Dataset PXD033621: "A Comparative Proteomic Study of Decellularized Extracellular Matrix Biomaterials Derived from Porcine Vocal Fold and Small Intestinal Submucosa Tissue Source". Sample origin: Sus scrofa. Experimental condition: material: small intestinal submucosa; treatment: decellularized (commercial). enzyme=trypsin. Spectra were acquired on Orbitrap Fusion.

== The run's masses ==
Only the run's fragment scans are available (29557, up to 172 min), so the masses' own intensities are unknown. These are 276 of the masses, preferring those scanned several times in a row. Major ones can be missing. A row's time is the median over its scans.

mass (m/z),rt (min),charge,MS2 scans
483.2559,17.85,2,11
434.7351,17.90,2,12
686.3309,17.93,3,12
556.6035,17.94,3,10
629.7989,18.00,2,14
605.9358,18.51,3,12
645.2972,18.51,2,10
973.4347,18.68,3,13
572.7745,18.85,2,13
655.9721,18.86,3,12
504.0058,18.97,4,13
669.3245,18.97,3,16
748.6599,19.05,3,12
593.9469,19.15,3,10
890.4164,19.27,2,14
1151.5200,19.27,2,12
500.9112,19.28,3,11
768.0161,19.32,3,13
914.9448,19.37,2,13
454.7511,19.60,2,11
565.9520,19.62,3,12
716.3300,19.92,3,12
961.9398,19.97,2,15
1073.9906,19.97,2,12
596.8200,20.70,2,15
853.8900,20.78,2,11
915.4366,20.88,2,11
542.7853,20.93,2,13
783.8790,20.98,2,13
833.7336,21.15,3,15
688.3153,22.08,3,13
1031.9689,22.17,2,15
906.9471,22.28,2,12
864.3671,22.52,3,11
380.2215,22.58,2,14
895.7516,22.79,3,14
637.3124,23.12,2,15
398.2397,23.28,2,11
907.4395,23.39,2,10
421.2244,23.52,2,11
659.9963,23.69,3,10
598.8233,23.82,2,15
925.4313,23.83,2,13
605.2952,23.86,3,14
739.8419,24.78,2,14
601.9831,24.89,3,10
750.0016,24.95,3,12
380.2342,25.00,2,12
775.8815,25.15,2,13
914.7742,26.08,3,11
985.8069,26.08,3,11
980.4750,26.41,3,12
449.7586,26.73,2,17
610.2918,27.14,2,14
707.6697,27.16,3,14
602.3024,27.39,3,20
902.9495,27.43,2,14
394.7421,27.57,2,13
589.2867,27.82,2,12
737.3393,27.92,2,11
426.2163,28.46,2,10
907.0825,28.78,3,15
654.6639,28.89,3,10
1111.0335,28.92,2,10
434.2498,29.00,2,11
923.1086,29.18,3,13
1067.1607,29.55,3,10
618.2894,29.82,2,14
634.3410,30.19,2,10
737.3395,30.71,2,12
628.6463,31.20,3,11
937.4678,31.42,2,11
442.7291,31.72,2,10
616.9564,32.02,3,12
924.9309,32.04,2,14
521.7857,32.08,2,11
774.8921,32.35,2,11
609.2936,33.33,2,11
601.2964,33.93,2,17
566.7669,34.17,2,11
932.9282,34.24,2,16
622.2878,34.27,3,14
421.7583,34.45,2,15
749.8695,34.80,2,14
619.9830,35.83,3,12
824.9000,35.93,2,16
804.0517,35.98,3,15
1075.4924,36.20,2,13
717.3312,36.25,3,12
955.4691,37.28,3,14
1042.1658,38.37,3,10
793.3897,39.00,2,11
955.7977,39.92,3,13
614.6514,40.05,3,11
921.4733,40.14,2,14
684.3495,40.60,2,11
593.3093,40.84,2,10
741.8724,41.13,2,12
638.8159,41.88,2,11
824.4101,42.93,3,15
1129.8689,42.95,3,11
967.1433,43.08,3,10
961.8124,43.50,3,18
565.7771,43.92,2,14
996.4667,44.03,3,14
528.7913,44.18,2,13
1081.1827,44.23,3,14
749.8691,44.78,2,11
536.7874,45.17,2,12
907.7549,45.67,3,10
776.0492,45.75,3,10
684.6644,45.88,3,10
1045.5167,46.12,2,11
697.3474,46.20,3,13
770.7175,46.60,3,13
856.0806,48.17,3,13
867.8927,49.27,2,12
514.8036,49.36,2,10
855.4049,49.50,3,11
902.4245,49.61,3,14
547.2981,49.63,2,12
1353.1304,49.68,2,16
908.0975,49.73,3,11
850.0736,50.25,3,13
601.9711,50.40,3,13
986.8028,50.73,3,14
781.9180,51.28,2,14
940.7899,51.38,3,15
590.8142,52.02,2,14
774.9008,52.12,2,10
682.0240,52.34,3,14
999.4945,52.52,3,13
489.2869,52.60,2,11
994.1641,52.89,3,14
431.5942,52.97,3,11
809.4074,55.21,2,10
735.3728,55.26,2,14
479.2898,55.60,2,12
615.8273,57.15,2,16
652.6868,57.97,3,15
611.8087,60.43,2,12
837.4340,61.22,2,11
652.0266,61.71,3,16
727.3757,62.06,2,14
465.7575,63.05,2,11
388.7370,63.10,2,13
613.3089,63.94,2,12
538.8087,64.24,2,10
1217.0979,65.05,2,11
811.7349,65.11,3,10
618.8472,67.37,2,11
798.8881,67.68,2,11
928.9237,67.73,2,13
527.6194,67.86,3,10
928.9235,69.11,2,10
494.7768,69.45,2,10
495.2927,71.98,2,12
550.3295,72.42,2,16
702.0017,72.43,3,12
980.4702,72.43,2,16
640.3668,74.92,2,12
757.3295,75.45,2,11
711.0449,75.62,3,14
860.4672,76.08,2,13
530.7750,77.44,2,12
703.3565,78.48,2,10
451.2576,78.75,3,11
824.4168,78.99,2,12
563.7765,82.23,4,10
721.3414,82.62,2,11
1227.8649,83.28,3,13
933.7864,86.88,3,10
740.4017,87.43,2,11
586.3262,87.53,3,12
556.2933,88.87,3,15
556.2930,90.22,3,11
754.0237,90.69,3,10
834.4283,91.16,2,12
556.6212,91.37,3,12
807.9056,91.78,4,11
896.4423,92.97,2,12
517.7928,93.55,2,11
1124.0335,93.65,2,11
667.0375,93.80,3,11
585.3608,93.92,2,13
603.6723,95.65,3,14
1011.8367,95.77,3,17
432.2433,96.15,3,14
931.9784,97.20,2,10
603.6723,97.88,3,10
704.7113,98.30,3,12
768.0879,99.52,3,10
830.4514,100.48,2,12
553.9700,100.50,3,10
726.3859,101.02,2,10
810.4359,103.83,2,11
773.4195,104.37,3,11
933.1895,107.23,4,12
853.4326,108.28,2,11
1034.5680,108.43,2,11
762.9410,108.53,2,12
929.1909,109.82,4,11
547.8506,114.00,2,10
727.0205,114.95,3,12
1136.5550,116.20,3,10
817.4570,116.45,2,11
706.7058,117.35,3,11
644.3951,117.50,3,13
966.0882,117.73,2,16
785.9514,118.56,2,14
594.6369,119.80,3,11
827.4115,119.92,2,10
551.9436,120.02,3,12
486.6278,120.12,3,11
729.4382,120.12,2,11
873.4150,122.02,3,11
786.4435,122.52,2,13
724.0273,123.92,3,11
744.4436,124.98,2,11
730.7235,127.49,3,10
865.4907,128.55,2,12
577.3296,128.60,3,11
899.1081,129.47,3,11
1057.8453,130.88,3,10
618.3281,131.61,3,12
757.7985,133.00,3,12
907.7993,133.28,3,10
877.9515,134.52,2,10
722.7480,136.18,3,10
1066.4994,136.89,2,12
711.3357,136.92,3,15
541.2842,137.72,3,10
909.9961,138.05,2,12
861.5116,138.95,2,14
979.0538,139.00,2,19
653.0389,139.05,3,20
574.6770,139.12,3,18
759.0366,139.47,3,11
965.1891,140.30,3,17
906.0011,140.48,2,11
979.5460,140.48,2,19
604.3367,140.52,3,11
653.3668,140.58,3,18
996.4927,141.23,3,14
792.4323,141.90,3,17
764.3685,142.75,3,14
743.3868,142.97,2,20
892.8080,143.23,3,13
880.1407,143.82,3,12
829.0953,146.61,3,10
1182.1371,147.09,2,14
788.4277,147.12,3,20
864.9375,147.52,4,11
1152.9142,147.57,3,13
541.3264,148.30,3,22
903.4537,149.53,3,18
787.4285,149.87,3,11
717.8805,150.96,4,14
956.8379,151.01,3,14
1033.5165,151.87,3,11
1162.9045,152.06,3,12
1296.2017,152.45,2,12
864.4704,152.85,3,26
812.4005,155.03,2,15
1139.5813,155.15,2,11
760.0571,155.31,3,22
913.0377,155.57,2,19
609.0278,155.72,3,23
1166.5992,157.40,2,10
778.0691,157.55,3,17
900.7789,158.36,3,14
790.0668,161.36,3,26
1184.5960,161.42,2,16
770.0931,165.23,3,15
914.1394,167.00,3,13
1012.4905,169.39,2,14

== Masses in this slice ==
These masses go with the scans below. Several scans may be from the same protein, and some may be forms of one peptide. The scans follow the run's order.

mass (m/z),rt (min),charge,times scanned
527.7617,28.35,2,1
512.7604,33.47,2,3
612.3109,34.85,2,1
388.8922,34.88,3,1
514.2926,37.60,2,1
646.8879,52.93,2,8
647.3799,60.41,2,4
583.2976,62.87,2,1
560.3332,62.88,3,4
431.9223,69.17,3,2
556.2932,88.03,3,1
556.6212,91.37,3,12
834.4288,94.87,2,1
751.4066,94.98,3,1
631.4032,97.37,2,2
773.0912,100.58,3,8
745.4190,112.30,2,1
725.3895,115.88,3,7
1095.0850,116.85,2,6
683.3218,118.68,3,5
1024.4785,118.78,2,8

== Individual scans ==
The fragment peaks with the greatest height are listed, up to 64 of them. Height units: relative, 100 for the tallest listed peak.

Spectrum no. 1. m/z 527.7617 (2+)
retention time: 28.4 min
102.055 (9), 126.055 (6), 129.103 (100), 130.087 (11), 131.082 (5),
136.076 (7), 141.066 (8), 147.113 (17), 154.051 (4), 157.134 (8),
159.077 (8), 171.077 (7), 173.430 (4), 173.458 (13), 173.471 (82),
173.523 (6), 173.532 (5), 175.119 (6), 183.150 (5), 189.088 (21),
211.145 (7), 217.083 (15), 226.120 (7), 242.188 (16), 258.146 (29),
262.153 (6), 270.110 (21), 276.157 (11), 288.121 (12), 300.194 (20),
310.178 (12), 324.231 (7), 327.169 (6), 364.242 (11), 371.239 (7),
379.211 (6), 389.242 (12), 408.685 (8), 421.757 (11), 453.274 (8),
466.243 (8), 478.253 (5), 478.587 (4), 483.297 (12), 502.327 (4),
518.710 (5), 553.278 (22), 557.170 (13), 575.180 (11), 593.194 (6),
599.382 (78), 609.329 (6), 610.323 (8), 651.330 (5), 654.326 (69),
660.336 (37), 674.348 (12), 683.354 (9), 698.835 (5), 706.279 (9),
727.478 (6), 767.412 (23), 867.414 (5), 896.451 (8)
Putative peptide: ASEITSSGFR
Chance of being right: 0.99
Protein: von Willebrand factor A domain-containing protein 1 (VWA1, A0A8D0T9R7)
What each peak is: imm E = 102.055 | a2 = 131.082 | b2-H2O = 141.066 | b2 = 159.077 | y1 = 175.119 | b3-H2O = 270.110 | b3 = 288.121 | y3 = 379.211 | y4 = 466.243 | y5 = 553.278 | y6 = 654.326 | y7 = 767.412 | y8 = 896.451

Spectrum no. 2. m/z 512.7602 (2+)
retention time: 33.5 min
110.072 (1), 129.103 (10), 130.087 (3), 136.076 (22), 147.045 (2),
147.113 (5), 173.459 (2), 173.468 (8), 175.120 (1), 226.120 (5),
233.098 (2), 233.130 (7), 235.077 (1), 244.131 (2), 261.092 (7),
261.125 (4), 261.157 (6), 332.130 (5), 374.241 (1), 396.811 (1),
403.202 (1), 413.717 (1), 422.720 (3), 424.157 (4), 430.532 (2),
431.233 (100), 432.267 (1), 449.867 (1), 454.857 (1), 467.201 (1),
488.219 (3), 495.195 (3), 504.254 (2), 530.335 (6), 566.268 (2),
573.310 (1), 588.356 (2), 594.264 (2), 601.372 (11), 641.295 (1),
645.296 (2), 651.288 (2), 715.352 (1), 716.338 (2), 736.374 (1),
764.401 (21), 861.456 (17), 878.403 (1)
Putative peptide: YPM(+31.99)AVGLNK
Chance of being right: 0.90
Protein: 60S ribosomal protein L36 (RPL36, A0A4X1VRZ2)
What each peak is: y1-H2O = 129.103 | y1-NH3 = 130.087 | imm Y = 136.076 | y1 = 147.113 | PM(+31.99)-CO internal = 233.098 | a2 = 233.130 | M(+31.99)A internal = 235.077 | y2-NH3 = 244.131 | PM(+31.99) internal = 261.092 | b2 = 261.125 | y2 = 261.157 | PM(+31.99)A internal = 332.130 | y3 = 374.241 | y8-NH3 2+ = 422.720 | b3 = 424.157 | y8 2+ = 431.233 | a4 = 467.201 | PM(+31.99)AVG internal = 488.219 | b4 = 495.195 | p-NH3 2+ = 504.254 | y5 = 530.335 | a5 = 566.268 | b5 = 594.264 | y6 = 601.372 | b6 = 651.288 | y7 = 764.401 | y8 = 861.456

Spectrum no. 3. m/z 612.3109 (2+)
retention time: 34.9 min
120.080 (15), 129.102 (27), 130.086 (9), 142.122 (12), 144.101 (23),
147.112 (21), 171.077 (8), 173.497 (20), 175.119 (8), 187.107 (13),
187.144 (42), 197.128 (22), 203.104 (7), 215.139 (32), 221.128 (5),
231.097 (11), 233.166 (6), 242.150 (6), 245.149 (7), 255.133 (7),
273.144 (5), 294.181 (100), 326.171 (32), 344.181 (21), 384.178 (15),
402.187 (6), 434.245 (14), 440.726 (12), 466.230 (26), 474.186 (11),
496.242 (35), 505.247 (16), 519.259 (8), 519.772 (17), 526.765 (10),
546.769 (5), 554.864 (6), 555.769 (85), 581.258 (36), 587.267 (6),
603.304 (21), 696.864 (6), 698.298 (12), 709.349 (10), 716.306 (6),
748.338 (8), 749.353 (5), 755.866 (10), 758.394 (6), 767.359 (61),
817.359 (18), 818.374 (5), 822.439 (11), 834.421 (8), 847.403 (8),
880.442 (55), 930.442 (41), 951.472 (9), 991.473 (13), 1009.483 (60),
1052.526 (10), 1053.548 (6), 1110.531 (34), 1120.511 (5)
Putative peptide: ITEIK(+58.01)DGDFK
Chance of being right: 0.75
Other contenders: another sequence or form (prob. 0.25)
Protein: Decorin (DCN, Q9XSD9), if the peptide is right
What each peak is: imm F = 120.080 | y1-H2O = 129.102 | y1-NH3 = 130.086 | y1 = 147.112 | a2 = 187.144 | b2-H2O = 197.128 | TE-CO internal = 203.104 | b2 = 215.139 | TE internal = 231.097 | y2 = 294.181 | b3-H2O = 326.171 | b3 = 344.181 | y6 2+ = 384.178 | y7 2+ = 440.726 | y4 = 466.230 | K(+58.01)DGD internal = 474.186 | y8-H2O 2+ = 496.242 | y8 2+ = 505.247 | y9-H2O 2+ = 546.769 | y9 2+ = 555.769 | y5 = 581.258 | p-H2O 2+ = 603.304 | y6-H2O = 749.353 | b6 = 758.394 | y6 = 767.359 | y7 = 880.442 | b8 = 930.442 | y8-H2O = 991.473 | y8 = 1009.483 | y9 = 1110.531

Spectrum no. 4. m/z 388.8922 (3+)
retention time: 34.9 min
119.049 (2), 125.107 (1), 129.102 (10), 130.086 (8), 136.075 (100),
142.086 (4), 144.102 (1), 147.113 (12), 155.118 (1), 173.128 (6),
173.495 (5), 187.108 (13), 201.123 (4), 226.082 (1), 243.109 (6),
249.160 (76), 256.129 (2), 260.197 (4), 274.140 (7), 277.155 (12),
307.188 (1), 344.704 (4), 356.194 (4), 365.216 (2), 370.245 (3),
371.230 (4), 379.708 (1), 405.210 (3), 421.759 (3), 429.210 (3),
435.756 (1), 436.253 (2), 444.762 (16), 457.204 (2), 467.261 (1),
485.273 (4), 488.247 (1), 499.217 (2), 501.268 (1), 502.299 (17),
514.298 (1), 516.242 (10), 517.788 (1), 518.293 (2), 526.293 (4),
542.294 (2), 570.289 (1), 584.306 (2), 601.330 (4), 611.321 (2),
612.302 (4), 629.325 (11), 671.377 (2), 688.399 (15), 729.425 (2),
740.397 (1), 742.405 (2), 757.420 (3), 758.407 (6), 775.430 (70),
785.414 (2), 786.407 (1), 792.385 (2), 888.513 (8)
Putative peptide: LYLSK(+58.01)NQLK
Chance of being right: 0.75
Other contenders: another sequence or form (prob. 0.25)
Protein: Decorin (DCN, Q9XSD9), if the peptide is right
What each peak is: y1-H2O = 129.102 | y1-NH3 = 130.086 | imm Y = 136.075 | y1 = 147.113 | LS-CO internal = 173.128 | LS internal = 201.123 | NQ internal = 243.109 | a2 = 249.160 | SK(+58.01)-H2O internal = 256.129 | y2 = 260.197 | SK(+58.01) internal = 274.140 | b2 = 277.155 | y5 2+ = 344.704 | NQL internal = 356.194 | y3-H2O = 370.245 | y3-NH3 = 371.230 | y6-NH3 2+ = 379.708 | K(+58.01)NQ internal = 429.210 | y7-H2O 2+ = 435.756 | y7-NH3 2+ = 436.253 | y7 2+ = 444.762 | y4-NH3 = 485.273 | b8-NH3 2+ = 501.268 | y4 = 502.299 | SK(+58.01)NQ internal = 516.242 | y8 2+ = 526.293 | K(+58.01)NQL internal = 542.294 | y5-NH3 = 671.377 | y5 = 688.399 | y6-H2O = 757.420 | y6-NH3 = 758.407 | y6 = 775.430 | y7 = 888.513

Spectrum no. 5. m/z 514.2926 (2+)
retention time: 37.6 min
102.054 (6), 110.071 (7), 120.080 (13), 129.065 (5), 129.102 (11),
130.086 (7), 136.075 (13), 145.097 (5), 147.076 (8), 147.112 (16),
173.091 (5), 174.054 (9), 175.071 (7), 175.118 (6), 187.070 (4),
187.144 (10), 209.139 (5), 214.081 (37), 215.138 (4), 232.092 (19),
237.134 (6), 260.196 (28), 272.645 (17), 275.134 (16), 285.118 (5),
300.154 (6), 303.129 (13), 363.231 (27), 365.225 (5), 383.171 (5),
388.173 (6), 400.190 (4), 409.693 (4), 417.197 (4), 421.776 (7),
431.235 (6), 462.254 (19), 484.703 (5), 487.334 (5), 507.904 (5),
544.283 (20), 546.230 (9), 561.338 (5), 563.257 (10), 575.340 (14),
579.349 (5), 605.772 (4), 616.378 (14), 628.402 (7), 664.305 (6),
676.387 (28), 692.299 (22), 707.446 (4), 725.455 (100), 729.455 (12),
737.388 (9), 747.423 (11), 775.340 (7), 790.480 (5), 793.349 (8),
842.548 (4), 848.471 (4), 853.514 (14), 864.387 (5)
Putative peptide: SSGAPGPLTLK
Chance of being right: 0.99
Protein: Zyxin (A0A4X1V078)
What each peak is: GA internal = 129.065 | y1-H2O = 129.102 | y1-NH3 = 130.086 | a2 = 147.076 | y1 = 147.112 | b2 = 175.071 | LT-CO internal = 187.144 | b3-H2O = 214.081 | LT internal = 215.138 | b3 = 232.092 | y2 = 260.196 | a4 = 275.134 | b4-H2O = 285.118 | b4 = 303.129 | y7 2+ = 363.231 | PGPLTL internal = 579.349 | y6 = 628.402 | y7-H2O = 707.446 | y7 = 725.455 | y9 = 853.514
Likely interfering peptide: QRDYETATLSDIK, charge 3, m/z 513.93; its peaks: b3 = 400.190 | y4 = 462.254 | b4 = 563.257 | y5 = 575.340 | y6 = 676.387 | b5 = 692.299 | y7 = 747.423 | b6 = 793.349 | y8 = 848.471 | b7 = 864.387

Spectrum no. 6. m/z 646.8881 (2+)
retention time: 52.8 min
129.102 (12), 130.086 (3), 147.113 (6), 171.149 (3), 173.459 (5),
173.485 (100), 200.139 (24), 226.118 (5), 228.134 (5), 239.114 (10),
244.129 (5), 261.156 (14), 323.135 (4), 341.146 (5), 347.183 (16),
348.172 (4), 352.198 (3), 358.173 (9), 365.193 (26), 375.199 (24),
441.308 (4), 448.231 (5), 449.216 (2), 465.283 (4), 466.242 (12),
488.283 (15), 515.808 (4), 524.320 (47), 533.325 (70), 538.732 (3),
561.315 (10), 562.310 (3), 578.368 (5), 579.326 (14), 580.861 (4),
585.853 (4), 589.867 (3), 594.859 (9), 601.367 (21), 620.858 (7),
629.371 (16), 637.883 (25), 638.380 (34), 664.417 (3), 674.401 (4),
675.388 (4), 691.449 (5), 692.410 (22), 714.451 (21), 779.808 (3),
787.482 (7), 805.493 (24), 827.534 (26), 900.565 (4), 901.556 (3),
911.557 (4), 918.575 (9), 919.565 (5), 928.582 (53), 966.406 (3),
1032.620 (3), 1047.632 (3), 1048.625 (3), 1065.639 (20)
Putative peptide: NLHTLILINNK
Chance of being right: 0.99
Protein: Decorin (DCN, Q9XSD9)
What each peak is: y1-H2O = 129.102 | y1-NH3 = 130.086 | y1 = 147.113 | a2 = 200.139 | b2 = 228.134 | HT internal = 239.114 | y2-NH3 = 244.129 | y2 = 261.156 | b3-H2O = 347.183 | LHT internal = 352.198 | y3-NH3 = 358.173 | b3 = 365.193 | y3 = 375.199 | TLIL internal = 441.308 | b4-H2O = 448.231 | b4-NH3 = 449.216 | LHTL internal = 465.283 | b4 = 466.242 | y4 = 488.283 | y9-H2O 2+ = 524.320 | y9 2+ = 533.325 | b5-H2O = 561.315 | b5 = 579.326 | y10-H2O 2+ = 580.861 | y10 2+ = 589.867 | y5 = 601.367 | p-H2O 2+ = 637.883 | p-NH3 2+ = 638.380 | a6 = 664.417 | b6-H2O = 674.401 | b6-NH3 = 675.388 | b6 = 692.410 | y6 = 714.451 | b7-H2O = 787.482 | b7 = 805.493 | y7 = 827.534 | b8-H2O = 900.565 | b8-NH3 = 901.556 | y8-NH3 = 911.557 | b8 = 918.575 | y8 = 928.582 | b9 = 1032.620 | y9-H2O = 1047.632 | y9-NH3 = 1048.625 | y9 = 1065.639

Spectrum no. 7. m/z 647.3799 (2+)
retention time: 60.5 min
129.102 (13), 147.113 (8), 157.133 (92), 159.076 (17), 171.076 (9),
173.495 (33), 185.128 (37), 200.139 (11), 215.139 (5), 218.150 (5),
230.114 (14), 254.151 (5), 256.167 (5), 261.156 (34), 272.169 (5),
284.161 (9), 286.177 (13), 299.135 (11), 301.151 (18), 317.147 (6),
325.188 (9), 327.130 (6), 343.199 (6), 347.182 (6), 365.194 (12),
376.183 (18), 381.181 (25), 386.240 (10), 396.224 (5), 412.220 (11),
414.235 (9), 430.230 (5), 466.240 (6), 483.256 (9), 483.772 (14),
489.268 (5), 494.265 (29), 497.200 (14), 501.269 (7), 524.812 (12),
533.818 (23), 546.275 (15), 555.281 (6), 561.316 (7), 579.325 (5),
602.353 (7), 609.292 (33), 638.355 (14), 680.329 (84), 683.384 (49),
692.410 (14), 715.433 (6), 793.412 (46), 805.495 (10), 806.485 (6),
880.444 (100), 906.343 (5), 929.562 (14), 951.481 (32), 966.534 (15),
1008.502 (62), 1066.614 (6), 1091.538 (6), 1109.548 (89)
Compared with scan 6, this peptide measures about 0.98 Da heavier. Shared peaks include that scan's b3, b4, b5, b6, b7, y1 and y2. Moved by the same mass: scan 6's y3 to 376.183, y4 to 489.268, y5 to 602.353, y6 to 715.433, y8 to 929.562.
Putative peptide: NLHTLILIN(+0.98)NK
Chance of being right: 0.85
Other contenders: NLHTLILINN(+0.98)K (prob. 0.15)
These differ only in where the modification sits.
Protein: Decorin (DCN, Q9XSD9)
What each peak is for the first candidate: y1-H2O = 129.102 | y1 = 147.113 | a2 = 200.139 | y2 = 261.156 | b3-H2O = 347.182 | b3 = 365.194 | y3 = 376.183 | b4 = 466.240 | y4 = 489.268 | y9-H2O 2+ = 524.812 | y9 2+ = 533.818 | b5-H2O = 561.316 | b5 = 579.325 | y5 = 602.353 | b6 = 692.410 | y6 = 715.433 | b7 = 805.495 | y8 = 929.562

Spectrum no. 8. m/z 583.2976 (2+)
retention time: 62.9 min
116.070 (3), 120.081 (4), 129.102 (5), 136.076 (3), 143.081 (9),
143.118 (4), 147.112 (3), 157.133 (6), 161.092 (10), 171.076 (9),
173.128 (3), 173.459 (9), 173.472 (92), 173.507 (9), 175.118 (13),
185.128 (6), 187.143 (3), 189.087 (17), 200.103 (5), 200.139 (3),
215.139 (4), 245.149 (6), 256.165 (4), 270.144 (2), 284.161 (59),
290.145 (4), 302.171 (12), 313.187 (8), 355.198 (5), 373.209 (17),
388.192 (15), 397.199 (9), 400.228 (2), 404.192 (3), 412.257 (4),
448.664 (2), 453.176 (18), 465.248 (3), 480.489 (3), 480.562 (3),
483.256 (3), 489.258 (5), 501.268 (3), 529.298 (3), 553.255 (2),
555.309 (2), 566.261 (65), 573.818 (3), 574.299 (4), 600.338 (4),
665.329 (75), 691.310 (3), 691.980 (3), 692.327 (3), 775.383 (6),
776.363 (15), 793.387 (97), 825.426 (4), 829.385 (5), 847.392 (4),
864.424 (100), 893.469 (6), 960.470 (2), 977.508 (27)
Putative peptide: STLAQVIM(+31.99)DR
Chance of being right: 0.90
Protein: 2',3'-cyclic-nucleotide 3'-phosphodiesterase (CNP, A0A4X1U7M1)
What each peak is: LA-CO internal = 157.133 | a2 = 161.092 | b2-H2O = 171.076 | y1 = 175.118 | LA internal = 185.128 | TL-CO internal = 187.143 | b2 = 189.087 | AQ internal = 200.103 | TL internal = 215.139 | b3-H2O = 284.161 | y2 = 290.145 | b3 = 302.171 | LAQ internal = 313.187 | b4-H2O = 355.198 | b4 = 373.209 | y6-H2O 2+ = 388.192 | y6 2+ = 397.199 | LAQV internal = 412.257 | y3 = 453.176 | b5-H2O = 483.256 | y8 2+ = 489.258 | b5 = 501.268 | y4 = 566.261 | b6 = 600.338 | y5 = 665.329 | y6-H2O = 775.383 | y6-NH3 = 776.363 | y6 = 793.387 | y7-NH3 = 847.392 | y7 = 864.424 | y8 = 977.508

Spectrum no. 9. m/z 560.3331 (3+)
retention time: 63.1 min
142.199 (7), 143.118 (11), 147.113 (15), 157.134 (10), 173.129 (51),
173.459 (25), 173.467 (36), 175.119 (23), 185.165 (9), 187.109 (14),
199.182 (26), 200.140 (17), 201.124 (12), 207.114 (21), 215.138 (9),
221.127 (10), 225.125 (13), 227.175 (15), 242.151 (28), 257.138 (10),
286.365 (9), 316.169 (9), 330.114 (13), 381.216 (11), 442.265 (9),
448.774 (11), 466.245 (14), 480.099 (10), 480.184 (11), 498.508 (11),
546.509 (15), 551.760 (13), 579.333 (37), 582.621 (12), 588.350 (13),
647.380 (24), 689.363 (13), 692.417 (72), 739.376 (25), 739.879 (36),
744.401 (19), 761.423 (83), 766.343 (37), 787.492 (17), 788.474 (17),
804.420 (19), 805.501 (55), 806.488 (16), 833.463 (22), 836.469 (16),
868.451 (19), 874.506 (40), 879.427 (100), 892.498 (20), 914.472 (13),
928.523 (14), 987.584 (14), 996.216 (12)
Relative to scan 6, the neutral mass is about 386.22 Da heavier. The peaks in common include scan 6's b4, b5, b6, b7 and y1. Moved by the same mass: scan 6's y2 to 647.380 (y5 here), y3 to 761.423 (y6 here), y4 to 874.506 (y7 here), y5 to 987.584 (y8 here).
Putative peptide: NLHTLILINNK(+58.01)ISK
Chance of being right: 0.60
Other contenders: NLHTLILINNKISK(+58.01) (prob. 0.10); another sequence or form (prob. 0.30)
These differ only in where the modification sits.
Protein: Decorin (DCN, Q9XSD9), if the peptide is right
What each peak is for the first candidate: y1 = 147.113 | a2 = 200.140 | y6 2+ = 381.216 | b4 = 466.245 | b5 = 579.333 | y5 = 647.380 | b6 = 692.417 | y6-NH3 = 744.401 | y6 = 761.423 | b7-H2O = 787.492 | b7-NH3 = 788.474 | b7 = 805.501 | y7 = 874.506 | y8 = 987.584

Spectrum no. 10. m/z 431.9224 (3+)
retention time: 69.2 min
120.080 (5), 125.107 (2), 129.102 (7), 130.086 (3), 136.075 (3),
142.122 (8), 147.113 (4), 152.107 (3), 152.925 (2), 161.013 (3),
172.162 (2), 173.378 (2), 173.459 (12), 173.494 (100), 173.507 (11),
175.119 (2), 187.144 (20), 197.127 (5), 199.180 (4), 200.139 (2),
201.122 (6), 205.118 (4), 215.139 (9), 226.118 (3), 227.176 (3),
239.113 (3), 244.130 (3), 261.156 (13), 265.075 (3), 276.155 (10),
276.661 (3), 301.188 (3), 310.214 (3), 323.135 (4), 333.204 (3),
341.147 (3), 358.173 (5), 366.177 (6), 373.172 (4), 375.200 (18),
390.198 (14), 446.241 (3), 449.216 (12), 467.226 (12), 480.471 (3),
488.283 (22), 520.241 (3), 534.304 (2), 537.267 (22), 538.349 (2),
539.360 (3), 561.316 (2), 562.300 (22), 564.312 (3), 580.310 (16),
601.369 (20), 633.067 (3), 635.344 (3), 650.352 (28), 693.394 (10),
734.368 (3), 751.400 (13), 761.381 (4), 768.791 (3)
Compared with scan 6, the neutral mass is about 0.98 Da heavier. Shared peaks include that scan's y1, y2, y3, y4 and y5. Moved by the same mass: that scan's b3 to 366.177, b4 to 467.226, b5 to 580.310, b6 to 693.394.
Putative peptide: N(+0.98)LHTLILINNK
Chance of being right: 0.98
Protein: Decorin (DCN, Q9XSD9)
What each peak is: y1-H2O = 129.102 | y1-NH3 = 130.086 | y1 = 147.113 | a2 = 201.122 | y2-NH3 = 244.130 | y2 = 261.156 | y5 2+ = 301.188 | y3-NH3 = 358.173 | b3 = 366.177 | y3 = 375.200 | b4-H2O = 449.216 | b4 = 467.226 | y4 = 488.283 | b5-H2O = 562.300 | b5 = 580.310 | y5 = 601.369 | b6 = 693.394

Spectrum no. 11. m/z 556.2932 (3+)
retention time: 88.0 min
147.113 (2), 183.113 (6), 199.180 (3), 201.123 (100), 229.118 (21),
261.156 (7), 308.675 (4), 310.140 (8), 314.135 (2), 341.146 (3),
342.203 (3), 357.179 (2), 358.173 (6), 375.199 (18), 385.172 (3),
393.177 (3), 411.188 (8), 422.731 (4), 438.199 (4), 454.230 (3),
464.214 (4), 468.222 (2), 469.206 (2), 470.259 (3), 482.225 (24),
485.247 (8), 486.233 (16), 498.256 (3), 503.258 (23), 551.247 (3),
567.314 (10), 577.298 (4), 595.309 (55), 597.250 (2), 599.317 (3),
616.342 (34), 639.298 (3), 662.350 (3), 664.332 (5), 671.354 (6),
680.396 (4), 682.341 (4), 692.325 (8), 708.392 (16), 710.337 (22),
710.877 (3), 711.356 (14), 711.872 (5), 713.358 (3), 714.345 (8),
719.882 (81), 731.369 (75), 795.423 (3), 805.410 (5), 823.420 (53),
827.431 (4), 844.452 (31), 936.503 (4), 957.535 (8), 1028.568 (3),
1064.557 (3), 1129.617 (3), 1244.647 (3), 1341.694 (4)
Putative peptide: DLPPDTALLDLQNNK
Chance of being right: 0.99
Protein: Decorin (DCN, Q9XSD9)
What each peak is: y1 = 147.113 | a2 = 201.123 | b2 = 229.118 | y2 = 261.156 | y5 2+ = 308.675 | PPD internal = 310.140 | PDT internal = 314.135 | LLD internal = 342.203 | y6-H2O 2+ = 357.179 | y3-NH3 = 358.173 | y3 = 375.199 | PDTA internal = 385.172 | PPDT internal = 411.188 | y7 2+ = 422.731 | LDLQ internal = 470.259 | PPDTA internal = 482.225 | y4-H2O = 485.247 | y4-NH3 = 486.233 | PDTAL internal = 498.256 | y4 = 503.258 | PPDTAL internal = 595.309 | y5-NH3 = 599.317 | y5 = 616.342 | b6 = 639.298 | y12-H2O 2+ = 662.350 | y12 2+ = 671.354 | a7 = 682.341 | b7-H2O = 692.325 | b7 = 710.337 | y13-H2O 2+ = 710.877 | y6-H2O = 713.358 | y6-NH3 = 714.345 | y13 2+ = 719.882 | y6 = 731.369 | a8 = 795.423 | b8-H2O = 805.410 | b8 = 823.420 | y7-NH3 = 827.431 | y7 = 844.452 | b9 = 936.503 | y8 = 957.535 | y9 = 1028.568 | y10 = 1129.617 | y11 = 1244.647 | y12 = 1341.694

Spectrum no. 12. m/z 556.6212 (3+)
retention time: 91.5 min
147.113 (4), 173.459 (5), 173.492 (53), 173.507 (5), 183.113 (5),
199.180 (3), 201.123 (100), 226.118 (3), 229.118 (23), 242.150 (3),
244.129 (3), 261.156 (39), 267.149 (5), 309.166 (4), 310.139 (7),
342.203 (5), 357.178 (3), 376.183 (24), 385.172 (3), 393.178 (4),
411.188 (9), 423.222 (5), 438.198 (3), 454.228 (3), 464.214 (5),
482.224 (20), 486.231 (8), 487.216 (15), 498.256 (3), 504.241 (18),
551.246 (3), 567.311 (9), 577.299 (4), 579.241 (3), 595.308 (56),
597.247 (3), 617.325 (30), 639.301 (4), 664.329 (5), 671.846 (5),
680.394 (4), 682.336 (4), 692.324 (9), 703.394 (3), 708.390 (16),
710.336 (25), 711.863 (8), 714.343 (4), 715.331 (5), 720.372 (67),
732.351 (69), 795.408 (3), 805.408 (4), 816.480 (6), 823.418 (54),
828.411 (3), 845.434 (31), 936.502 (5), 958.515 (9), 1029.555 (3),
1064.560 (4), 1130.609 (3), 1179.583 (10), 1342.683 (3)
Compared with scan 11, this peptide measures about 0.98 Da heavier. The peaks in common include that scan's b2, b6, b7, b8, b9, y1 and y2. Shifted by that mass, divided by the ion's charge: that scan's y3 to 376.183, y4 to 504.241, y5 to 617.325, y5 2+ to 309.166, y6 to 732.351.
Putative peptide: DLPPDTALLDLQN(+0.98)NK
Chance of being right: 0.95
Protein: Decorin (DCN, Q9XSD9)
What each peak is: y1 = 147.113 | a2 = 201.123 | b2 = 229.118 | LQ internal = 242.150 | y2-NH3 = 244.129 | y2 = 261.156 | y5 2+ = 309.166 | PPD internal = 310.139 | LLD internal = 342.203 | DLQ internal = 357.178 | y3 = 376.183 | PDTA internal = 385.172 | PPDT internal = 411.188 | b4 = 423.222 | PPDTA internal = 482.224 | y4-H2O = 486.231 | y4-NH3 = 487.216 | PDTAL internal = 498.256 | y4 = 504.241 | PPDTAL internal = 595.308 | y5 = 617.325 | b6 = 639.301 | y12 2+ = 671.846 | a7 = 682.336 | b7-H2O = 692.324 | b7 = 710.336 | y13-NH3 2+ = 711.863 | y6-H2O = 714.343 | y6-NH3 = 715.331 | y13 2+ = 720.372 | y6 = 732.351 | b8-H2O = 805.408 | b8 = 823.418 | y7-NH3 = 828.411 | y7 = 845.434 | b9 = 936.502 | y8 = 958.515 | y9 = 1029.555 | y10 = 1130.609 | y12 = 1342.683

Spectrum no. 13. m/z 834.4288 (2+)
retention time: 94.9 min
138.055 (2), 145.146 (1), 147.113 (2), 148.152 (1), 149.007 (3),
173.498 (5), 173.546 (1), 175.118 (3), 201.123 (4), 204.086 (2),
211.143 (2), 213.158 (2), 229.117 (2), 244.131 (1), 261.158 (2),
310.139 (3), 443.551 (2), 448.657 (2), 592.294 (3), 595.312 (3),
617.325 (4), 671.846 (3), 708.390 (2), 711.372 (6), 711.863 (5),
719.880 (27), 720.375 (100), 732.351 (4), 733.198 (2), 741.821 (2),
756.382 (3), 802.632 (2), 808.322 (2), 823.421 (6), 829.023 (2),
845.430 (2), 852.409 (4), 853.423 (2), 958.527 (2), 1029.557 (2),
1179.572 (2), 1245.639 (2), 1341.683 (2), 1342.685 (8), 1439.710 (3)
The same neutral mass as scan 12, at another charge, but 3 min later. Recurring here: that scan's y5, y6, y7, y8, y9, y12, y12 2+ and y13 2+.
Putative peptide: DLPPDTALLDLQN(+0.98)NK
Chance of being right: 0.75
Other contenders: DLPPDTALLDLQ(+0.98)NNK (prob. 0.15); DLPPDTALLDLQNN(+0.98)K (prob. 0.05)
These differ only in where the modification sits.
Protein: Decorin (DCN, Q9XSD9)
What each peak is for the first candidate: y1 = 147.113 | a2 = 201.123 | LP internal = 211.143 | b2 = 229.117 | y2-NH3 = 244.131 | y2 = 261.158 | PPD internal = 310.139 | PPDTAL internal = 595.312 | y5 = 617.325 | y12 2+ = 671.846 | y13-H2O 2+ = 711.372 | y13-NH3 2+ = 711.863 | y13 2+ = 720.375 | y6 = 732.351 | b8 = 823.421 | y7 = 845.430 | y8 = 958.527 | y9 = 1029.557 | y11 = 1245.639 | y12 = 1342.685

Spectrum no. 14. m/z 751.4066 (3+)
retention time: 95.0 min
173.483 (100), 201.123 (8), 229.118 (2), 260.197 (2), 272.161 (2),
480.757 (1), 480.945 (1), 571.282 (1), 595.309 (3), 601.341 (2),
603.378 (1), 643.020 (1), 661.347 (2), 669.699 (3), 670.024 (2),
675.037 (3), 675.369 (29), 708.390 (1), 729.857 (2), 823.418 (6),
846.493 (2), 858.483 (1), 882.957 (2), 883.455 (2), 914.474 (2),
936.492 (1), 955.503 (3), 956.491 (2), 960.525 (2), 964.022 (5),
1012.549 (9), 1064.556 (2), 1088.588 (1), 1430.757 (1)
Relative to scan 12, the neutral mass is about 584.36 Da heavier. Shared peaks include that scan's b2 and b8. Shifted by that mass, divided by the ion's charge: scan 12's y4 to 1088.588 (y9 here), y5 2+ to 601.341 (y10 2+ here), y12 2+ to 964.022 (y17 2+ here), y13 2+ to 1012.549 (y18 2+ here).
Putative peptide: DLPPDTALLDLQNN(+0.98)KITEIK
Chance of being right: 0.90
Other contenders: DLPPDTALLDLQN(+0.98)NKITEIK (prob. 0.05)
These differ only in where the modification sits.
Protein: Decorin (DCN, Q9XSD9)
What each peak is for the first candidate: a2 = 201.123 | b2 = 229.118 | y2 = 260.197 | PPDTAL internal = 595.309 | y10 2+ = 601.341 | y17 3+ = 643.020 | y18 3+ = 675.369 | b8 = 823.418 | y7 = 846.493 | y17-NH3 2+ = 955.503 | y17 2+ = 964.022 | y18 2+ = 1012.549 | y9 = 1088.588

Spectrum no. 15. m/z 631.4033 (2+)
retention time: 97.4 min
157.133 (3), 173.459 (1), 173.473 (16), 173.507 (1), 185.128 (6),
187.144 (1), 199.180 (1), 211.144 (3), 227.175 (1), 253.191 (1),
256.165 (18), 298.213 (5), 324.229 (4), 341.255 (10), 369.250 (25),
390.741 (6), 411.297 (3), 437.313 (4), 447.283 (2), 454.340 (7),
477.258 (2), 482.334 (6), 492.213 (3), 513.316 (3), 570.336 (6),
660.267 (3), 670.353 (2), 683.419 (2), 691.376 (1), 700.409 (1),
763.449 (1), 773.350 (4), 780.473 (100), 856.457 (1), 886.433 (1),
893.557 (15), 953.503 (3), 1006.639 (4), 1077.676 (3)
Putative peptide: LAALLPLGPGALR
Chance of being right: 0.99
Protein: von Willebrand factor A domain-containing protein 1 (VWA1, A0A8D0T9R7)
What each peak is: a2 = 157.133 | b2 = 185.128 | LL-CO internal = 199.180 | LP internal = 211.144 | LL internal = 227.175 | b3 = 256.165 | ALL internal = 298.213 | LLP internal = 324.229 | a4 = 341.255 | b4 = 369.250 | y8 2+ = 390.741 | LLPL internal = 437.313 | y9 2+ = 447.283 | a5 = 454.340 | b5 = 482.334 | y5 = 513.316 | y6 = 570.336 | y7 = 683.419 | y8-NH3 = 763.449 | y8 = 780.473 | y9 = 893.557 | y10 = 1006.639 | y11 = 1077.676

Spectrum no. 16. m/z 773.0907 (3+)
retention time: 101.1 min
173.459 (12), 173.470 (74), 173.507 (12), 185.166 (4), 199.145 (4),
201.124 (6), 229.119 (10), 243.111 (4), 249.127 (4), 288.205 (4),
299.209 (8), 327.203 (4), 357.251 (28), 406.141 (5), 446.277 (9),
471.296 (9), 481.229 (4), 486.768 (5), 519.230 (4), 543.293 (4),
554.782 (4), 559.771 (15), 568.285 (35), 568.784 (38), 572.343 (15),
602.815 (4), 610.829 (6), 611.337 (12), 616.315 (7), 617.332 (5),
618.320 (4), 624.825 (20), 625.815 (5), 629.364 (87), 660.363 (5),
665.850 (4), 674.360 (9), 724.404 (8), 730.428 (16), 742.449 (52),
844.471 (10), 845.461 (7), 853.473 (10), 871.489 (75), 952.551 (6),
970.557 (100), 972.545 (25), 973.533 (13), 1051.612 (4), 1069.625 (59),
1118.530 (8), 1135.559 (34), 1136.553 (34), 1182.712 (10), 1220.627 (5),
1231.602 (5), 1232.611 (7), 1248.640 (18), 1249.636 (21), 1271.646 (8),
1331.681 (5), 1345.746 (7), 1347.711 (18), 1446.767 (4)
Putative peptide: KAVFNGLNQM(+31.99)IVVELGTNPLK
Chance of being right: 0.90
Protein: Decorin (DCN, Q9XSD9)
What each peak is: VV internal = 199.145 | VE-CO internal = 201.124 | VE internal = 229.119 | NQ internal = 243.111 | b3 = 299.209 | y3 = 357.251 | NQM(+31.99) internal = 406.141 | b4 = 446.277 | y4 = 471.296 | b9 2+ = 486.768 | b5-NH3 = 543.293 | b10-NH3 2+ = 559.771 | b10 2+ = 568.285 | b10 2+ 13C = 568.784 | y5 = 572.343 | b11-NH3 2+ = 616.315 | b11 2+ = 624.825 | y6 = 629.364 | b12-NH3 2+ = 665.850 | b12 2+ = 674.360 | b7 = 730.428 | y7 = 742.449 | b8 = 844.471 | y8-H2O = 853.473 | y8 = 871.489 | y9-H2O = 952.551 | y9 = 970.557 | y10-H2O = 1051.612 | y10 = 1069.625 | b10-NH3 = 1118.530 | b10 = 1135.559 | b10 13C = 1136.553 | y11 = 1182.712 | b11 = 1248.640 | b11 13C = 1249.636 | y12 = 1345.746 | b12 = 1347.711 | b13 = 1446.767

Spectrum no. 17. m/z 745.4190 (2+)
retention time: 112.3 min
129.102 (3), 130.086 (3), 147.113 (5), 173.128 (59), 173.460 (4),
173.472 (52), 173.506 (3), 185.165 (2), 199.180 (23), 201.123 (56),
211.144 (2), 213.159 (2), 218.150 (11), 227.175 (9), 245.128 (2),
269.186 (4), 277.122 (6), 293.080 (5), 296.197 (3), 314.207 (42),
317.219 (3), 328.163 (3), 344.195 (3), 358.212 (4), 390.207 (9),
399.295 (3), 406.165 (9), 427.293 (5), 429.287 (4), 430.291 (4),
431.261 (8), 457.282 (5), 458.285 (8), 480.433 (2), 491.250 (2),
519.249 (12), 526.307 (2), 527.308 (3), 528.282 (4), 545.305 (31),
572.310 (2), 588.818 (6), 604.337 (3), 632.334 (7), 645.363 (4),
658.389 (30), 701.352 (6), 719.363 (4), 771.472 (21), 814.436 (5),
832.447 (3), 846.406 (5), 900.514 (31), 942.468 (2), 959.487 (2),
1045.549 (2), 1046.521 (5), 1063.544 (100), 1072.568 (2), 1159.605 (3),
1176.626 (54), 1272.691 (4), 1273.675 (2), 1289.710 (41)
Putative peptide: TVLIM(+31.99)ELINNVAK
Chance of being right: 0.90
Protein: ATP synthase subunit beta (ATP5F1B, K7GLT8)
What each peak is: y1-H2O = 129.102 | y1-NH3 = 130.086 | y1 = 147.113 | a2 = 173.128 | VL-CO internal = 185.165 | LI-CO internal = 199.180 | b2 = 201.123 | VL internal = 213.159 | y2 = 218.150 | LI internal = 227.175 | IM(+31.99) internal = 277.122 | M(+31.99)E internal = 293.080 | b3-H2O = 296.197 | b3 = 314.207 | y3 = 317.219 | NNV internal = 328.163 | LIM(+31.99) internal = 390.207 | a4 = 399.295 | IM(+31.99)E internal = 406.165 | b4 = 427.293 | y4 = 431.261 | LIM(+31.99)E internal = 519.249 | y5-NH3 = 528.282 | y5 = 545.305 | b5-H2O = 572.310 | y10 2+ = 588.818 | y11 2+ = 645.363 | y6 = 658.389 | b6-H2O = 701.352 | b6 = 719.363 | y7 = 771.472 | b7-H2O = 814.436 | b7 = 832.447 | y8 = 900.514 | y9-NH3 = 1046.521 | y9 = 1063.544 | y10-NH3 = 1159.605 | y10 = 1176.626 | b11 = 1272.691 | y11 = 1289.710

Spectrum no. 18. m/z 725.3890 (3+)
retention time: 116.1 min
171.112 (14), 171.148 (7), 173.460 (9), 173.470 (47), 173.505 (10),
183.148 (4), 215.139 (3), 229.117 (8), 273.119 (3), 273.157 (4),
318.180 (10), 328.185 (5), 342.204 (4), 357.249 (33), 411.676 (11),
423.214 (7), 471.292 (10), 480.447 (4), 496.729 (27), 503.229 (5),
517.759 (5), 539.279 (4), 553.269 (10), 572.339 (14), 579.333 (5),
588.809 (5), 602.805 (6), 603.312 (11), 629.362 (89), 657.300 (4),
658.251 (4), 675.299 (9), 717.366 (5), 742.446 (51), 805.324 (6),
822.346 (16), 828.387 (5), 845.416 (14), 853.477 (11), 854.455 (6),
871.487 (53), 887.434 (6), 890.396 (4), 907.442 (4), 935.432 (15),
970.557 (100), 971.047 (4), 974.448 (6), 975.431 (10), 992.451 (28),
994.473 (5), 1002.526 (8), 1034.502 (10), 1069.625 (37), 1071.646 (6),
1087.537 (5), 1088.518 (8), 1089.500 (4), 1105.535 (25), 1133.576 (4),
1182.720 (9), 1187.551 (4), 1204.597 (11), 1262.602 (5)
Relative to scan 16, the neutral mass is about 143.11 Da lighter. Recurring here: that scan's y4, y5, y6, y7, y8, y9, y10 and y11. Moved by the same mass: that scan's b10 to 992.451 (b9 here), b11 to 1105.535 (b10 here), b12 to 1204.597 (b11 here).
Putative peptide: AVFN(+0.98)GLNQM(+15.99)IVVELGTNPLK
Chance of being right: 0.95
Protein: Decorin (DCN, Q9XSD9)
What each peak is: b2 = 171.112 | VE internal = 229.117 | GTN internal = 273.119 | b3 = 318.180 | VVE internal = 328.185 | VEL internal = 342.204 | y3 = 357.249 | y4 = 471.292 | LNQM(+15.99) internal = 503.229 | y5 = 572.339 | b6 = 603.312 | y6 = 629.362 | y7 = 742.446 | b8-NH3 = 828.387 | b8 = 845.416 | y8-H2O = 853.477 | y8-NH3 = 854.455 | y8 = 871.487 | y9 = 970.557 | b9-H2O = 974.448 | b9-NH3 = 975.431 | b9 = 992.451 | y18 2+ = 1002.526 | y10 = 1069.625 | b10-NH3 = 1088.518 | b10 = 1105.535 | y11 = 1182.720 | b11 = 1204.597

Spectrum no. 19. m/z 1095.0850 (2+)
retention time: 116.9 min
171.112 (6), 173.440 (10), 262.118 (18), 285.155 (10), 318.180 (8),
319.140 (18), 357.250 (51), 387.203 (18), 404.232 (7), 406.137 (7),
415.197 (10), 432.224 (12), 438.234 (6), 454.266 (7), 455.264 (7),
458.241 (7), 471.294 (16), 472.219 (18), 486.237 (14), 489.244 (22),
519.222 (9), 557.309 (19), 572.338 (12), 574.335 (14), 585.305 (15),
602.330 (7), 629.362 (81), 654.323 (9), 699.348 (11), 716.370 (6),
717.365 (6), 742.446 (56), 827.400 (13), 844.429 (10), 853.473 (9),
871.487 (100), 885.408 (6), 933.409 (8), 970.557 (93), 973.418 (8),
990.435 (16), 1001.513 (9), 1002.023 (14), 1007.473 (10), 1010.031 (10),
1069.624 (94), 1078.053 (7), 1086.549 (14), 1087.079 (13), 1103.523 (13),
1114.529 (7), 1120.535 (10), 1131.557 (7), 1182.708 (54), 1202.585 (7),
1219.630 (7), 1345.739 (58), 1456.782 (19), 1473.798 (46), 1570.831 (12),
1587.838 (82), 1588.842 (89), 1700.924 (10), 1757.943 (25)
Against scan 16, the neutral mass is about 128.09 Da lighter. Shared peaks include scan 16's y5, y6, y7, y8, y9, y10, y11 and y12. Moved by the same mass: scan 16's b3 to 171.112 (b2 here), b4 to 318.180 (b3 here), b7 to 602.330 (b6 here), b8 to 716.370 (b7 here), b11 to 1120.535 (b10 here).
Putative peptide: AVFNGLNQM(+31.99)IVVELGTNPLK
Chance of being right: 0.90
Protein: Decorin (DCN, Q9XSD9)
What each peak is: b2 = 171.112 | FN internal = 262.118 | NGL internal = 285.155 | b3 = 318.180 | FNG internal = 319.140 | y3 = 357.250 | a4 = 404.232 | NQM(+31.99) internal = 406.137 | b4-NH3 = 415.197 | b4 = 432.224 | y4-NH3 = 454.266 | y4 = 471.294 | b5-NH3 = 472.219 | b5 = 489.244 | LNQM(+31.99) internal = 519.222 | y5 = 572.338 | a6 = 574.335 | b6-NH3 = 585.305 | b6 = 602.330 | y6 = 629.362 | b7-NH3 = 699.348 | b7 = 716.370 | y7 = 742.446 | b8-NH3 = 827.400 | b8 = 844.429 | y8-H2O = 853.473 | y8 = 871.487 | y9 = 970.557 | b9-NH3 = 990.435 | y18-NH3 2+ = 1001.513 | y18-NH3 2+ 13C = 1002.023 | y18 2+ = 1010.031 | y10 = 1069.624 | b10-NH3 = 1103.523 | b10 = 1120.535 | y11 = 1182.708 | b11-NH3 = 1202.585 | y12 = 1345.739 | y13-NH3 = 1456.782 | y13 = 1473.798 | y14 = 1587.838 | y14 13C = 1588.842 | y15 = 1700.924 | y16 = 1757.943

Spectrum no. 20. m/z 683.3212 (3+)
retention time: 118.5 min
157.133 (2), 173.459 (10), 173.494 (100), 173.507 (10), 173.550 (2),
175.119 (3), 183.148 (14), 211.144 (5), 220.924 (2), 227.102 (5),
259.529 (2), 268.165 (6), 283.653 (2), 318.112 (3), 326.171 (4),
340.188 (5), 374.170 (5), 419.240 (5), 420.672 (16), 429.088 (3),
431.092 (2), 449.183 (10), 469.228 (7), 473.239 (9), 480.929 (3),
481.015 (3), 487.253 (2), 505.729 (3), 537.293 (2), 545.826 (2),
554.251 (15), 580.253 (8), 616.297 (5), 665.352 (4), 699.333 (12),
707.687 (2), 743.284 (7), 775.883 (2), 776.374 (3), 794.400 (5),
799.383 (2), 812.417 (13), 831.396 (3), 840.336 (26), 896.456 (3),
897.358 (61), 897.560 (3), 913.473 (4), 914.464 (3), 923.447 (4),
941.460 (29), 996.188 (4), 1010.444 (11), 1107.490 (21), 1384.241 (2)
Putative peptide: FPEVPELEPLGPM(+31.99)C(+58.01)PFR
Chance of being right: 0.90
Protein: Decorin (DCN, Q9XSD9)
What each peak is: y1 = 175.119 | PL-CO internal = 183.148 | PL internal = 211.144 | PE internal = 227.102 | PLG internal = 268.165 | GPM(+31.99) internal = 318.112 | PEV internal = 326.171 | PEL internal = 340.188 | b3 = 374.170 | y3 = 419.240 | y6 2+ = 420.672 | y7 2+ = 449.183 | PELE internal = 469.228 | b4 = 473.239 | y8 2+ = 505.729 | y9 2+ = 554.251 | y4 = 580.253 | PEVPEL internal = 665.352 | b6 = 699.333 | y5 = 743.284 | b7-H2O = 794.400 | b7 = 812.417 | y6 = 840.336 | y7 = 897.358 | b8-H2O = 923.447 | b8 = 941.460 | y8 = 1010.444 | y9 = 1107.490

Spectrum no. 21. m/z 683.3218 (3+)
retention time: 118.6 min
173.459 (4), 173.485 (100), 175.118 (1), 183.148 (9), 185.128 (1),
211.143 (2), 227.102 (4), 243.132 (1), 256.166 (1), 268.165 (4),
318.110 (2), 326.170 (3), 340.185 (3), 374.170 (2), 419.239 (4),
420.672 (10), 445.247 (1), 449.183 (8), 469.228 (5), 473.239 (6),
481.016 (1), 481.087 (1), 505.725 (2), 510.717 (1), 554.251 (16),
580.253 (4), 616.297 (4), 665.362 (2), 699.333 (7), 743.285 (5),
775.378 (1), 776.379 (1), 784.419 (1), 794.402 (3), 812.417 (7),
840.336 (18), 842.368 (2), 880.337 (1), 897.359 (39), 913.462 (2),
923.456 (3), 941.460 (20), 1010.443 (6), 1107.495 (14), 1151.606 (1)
Same precursor as scan 20 and at about the same time. Recurring here: scan 20's y6, y6 2+, y7, y7 2+, y8, y8 2+, y9 and y9 2+.
Putative peptide: FPEVPELEPLGPM(+31.99)C(+58.01)PFR
Chance of being right: 0.90
Protein: Decorin (DCN, Q9XSD9)
What each peak is: y1 = 175.118 | PL-CO internal = 183.148 | PL internal = 211.143 | PE internal = 227.102 | EL internal = 243.132 | PLG internal = 268.165 | GPM(+31.99) internal = 318.110 | PEV internal = 326.170 | PEL internal = 340.185 | b3 = 374.170 | y3 = 419.239 | y6 2+ = 420.672 | a4 = 445.247 | y7 2+ = 449.183 | PELE internal = 469.228 | b4 = 473.239 | y8 2+ = 505.725 | y9 2+ = 554.251 | y4 = 580.253 | b6 = 699.333 | y5 = 743.285 | a7 = 784.419 | b7-H2O = 794.402 | b7 = 812.417 | y6 = 840.336 | y7-NH3 = 880.337 | y7 = 897.359 | a8 = 913.462 | b8-H2O = 923.456 | b8 = 941.460 | y8 = 1010.443 | y9 = 1107.495 | b10 = 1151.606

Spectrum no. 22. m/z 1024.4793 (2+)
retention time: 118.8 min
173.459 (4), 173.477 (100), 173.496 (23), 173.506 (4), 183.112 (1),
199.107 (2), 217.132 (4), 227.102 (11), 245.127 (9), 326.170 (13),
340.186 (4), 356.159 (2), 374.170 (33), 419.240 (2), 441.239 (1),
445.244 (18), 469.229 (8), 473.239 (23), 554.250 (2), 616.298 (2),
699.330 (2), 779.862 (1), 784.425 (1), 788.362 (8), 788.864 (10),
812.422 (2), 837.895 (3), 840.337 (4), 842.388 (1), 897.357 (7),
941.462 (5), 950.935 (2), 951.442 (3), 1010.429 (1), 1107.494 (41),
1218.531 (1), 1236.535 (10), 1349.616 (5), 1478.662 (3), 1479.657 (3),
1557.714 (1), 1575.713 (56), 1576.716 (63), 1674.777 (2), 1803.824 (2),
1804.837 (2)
The same neutral mass as scan 21, in a different charge state and at about the same time. A modification may sit on another residue here, which would move the fragments between the two sites. Recurring here: that scan's b6, b7, b8, y3, y6, y7, y9 and y9 2+.
Putative peptide: FPEVPELEPLGP(+15.99)M(+15.99)C(+58.01)PFR
Chance of being right: 0.70
Other contenders: another sequence or form (prob. 0.30)
Protein: Decorin (DCN, Q9XSD9), if the peptide is right
What each peak is: PE-CO internal = 199.107 | a2 = 217.132 | PE internal = 227.102 | b2 = 245.127 | PEV internal = 326.170 | PEL internal = 340.186 | b3-H2O = 356.159 | b3 = 374.170 | y3 = 419.240 | a4 = 445.244 | PELE internal = 469.229 | b4 = 473.239 | y9 2+ = 554.250 | b6 = 699.330 | a7 = 784.425 | y13 2+ = 788.362 | y13 2+ 13C = 788.864 | b7 = 812.422 | y14 2+ = 837.895 | y6 = 840.337 | y7 = 897.357 | b8 = 941.462 | y16 2+ = 950.935 | y16 2+ 13C = 951.442 | y9 = 1107.494 | y10-H2O = 1218.531 | y10 = 1236.535 | y11 = 1349.616 | y12 = 1478.662 | y12 13C = 1479.657 | y13-H2O = 1557.714 | y13 = 1575.713 | y13 13C = 1576.716 | y14 = 1674.777 | y15 = 1803.824 | y15 13C = 1804.837

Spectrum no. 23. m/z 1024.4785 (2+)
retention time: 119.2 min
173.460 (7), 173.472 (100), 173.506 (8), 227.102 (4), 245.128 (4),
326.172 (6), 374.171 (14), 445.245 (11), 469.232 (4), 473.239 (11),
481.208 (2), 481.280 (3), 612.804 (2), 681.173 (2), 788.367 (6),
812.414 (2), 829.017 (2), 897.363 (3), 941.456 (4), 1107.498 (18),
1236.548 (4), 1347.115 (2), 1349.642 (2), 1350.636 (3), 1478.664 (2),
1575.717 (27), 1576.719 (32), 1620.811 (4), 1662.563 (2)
The same neutral mass as scan 20, at another charge. Shared peaks include scan 20's b3, b4, b7, b8, y7 and y9.
Putative peptide: FPEVPELEPLGPM(+31.99)C(+58.01)PFR
Chance of being right: 0.85
Other contenders: another sequence or form (prob. 0.15)
Protein: Decorin (DCN, Q9XSD9)
What each peak is: b2 = 245.128 | PEV internal = 326.172 | b3 = 374.171 | a4 = 445.245 | PELE internal = 469.232 | b4 = 473.239 | y13 2+ = 788.367 | b7 = 812.414 | y7 = 897.363 | b8 = 941.456 | y9 = 1107.498 | y10 = 1236.548 | y11 = 1349.642 | y11 13C = 1350.636 | y12 = 1478.664 | y13 = 1575.717 | y13 13C = 1576.719

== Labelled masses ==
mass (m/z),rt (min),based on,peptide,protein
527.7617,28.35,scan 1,ASEITSSGFR,VWA1
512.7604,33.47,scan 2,YPM(+31.99)AVGLNK,RPL36
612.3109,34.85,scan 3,ITEIK(+58.01)DGDFK (uncertain),"DCN, if the peptide is right"
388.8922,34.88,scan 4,LYLSK(+58.01)NQLK (uncertain),"DCN, if the peptide is right"
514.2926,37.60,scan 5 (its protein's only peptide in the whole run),SSGAPGPLTLK,Zyxin (A0A4X1V078) (rests on one peptide)
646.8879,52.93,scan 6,NLHTLILINNK,DCN
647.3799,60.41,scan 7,NLHTLILIN(+0.98)NK (site uncertain),DCN
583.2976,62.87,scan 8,STLAQVIM(+31.99)DR,CNP
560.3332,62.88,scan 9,NLHTLILINNK(+58.01)ISK (uncertain),"DCN, if the peptide is right"
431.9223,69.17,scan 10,N(+0.98)LHTLILINNK,DCN
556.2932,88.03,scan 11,DLPPDTALLDLQNNK,DCN
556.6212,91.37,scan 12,DLPPDTALLDLQN(+0.98)NK,DCN
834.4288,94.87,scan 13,DLPPDTALLDLQN(+0.98)NK (site uncertain),DCN
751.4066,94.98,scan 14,DLPPDTALLDLQNN(+0.98)KITEIK (site uncertain),DCN
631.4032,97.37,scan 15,LAALLPLGPGALR,VWA1
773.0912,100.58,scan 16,KAVFNGLNQM(+31.99)IVVELGTNPLK,DCN
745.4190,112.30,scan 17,TVLIM(+31.99)ELINNVAK,ATP5F1B
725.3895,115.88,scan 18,AVFN(+0.98)GLNQM(+15.99)IVVELGTNPLK,DCN
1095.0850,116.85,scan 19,AVFNGLNQM(+31.99)IVVELGTNPLK,DCN
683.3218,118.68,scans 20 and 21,FPEVPELEPLGPM(+31.99)C(+58.01)PFR,DCN
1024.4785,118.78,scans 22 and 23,FPEVPELEPLGPM(+31.99)C(+58.01)PFR,DCN

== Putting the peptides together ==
- Scans 1 and 15: 2 peptides of von Willebrand factor A domain-containing protein 1 (VWA1, A0A8D0T9R7). These scans cover residues 97-109 and 257-266 of its 480 residues.
- Scans 6, 7, 10, 11, 12, 13, 14, 16, 18, 19, 20, 21 and 23: 6 peptides of Decorin (DCN, Q9XSD9). These scans cover residues 42-58, 79-98, 107-117 and 168-188 of its 360 residues. Scans 3, 4, 9 and 22 may belong here too.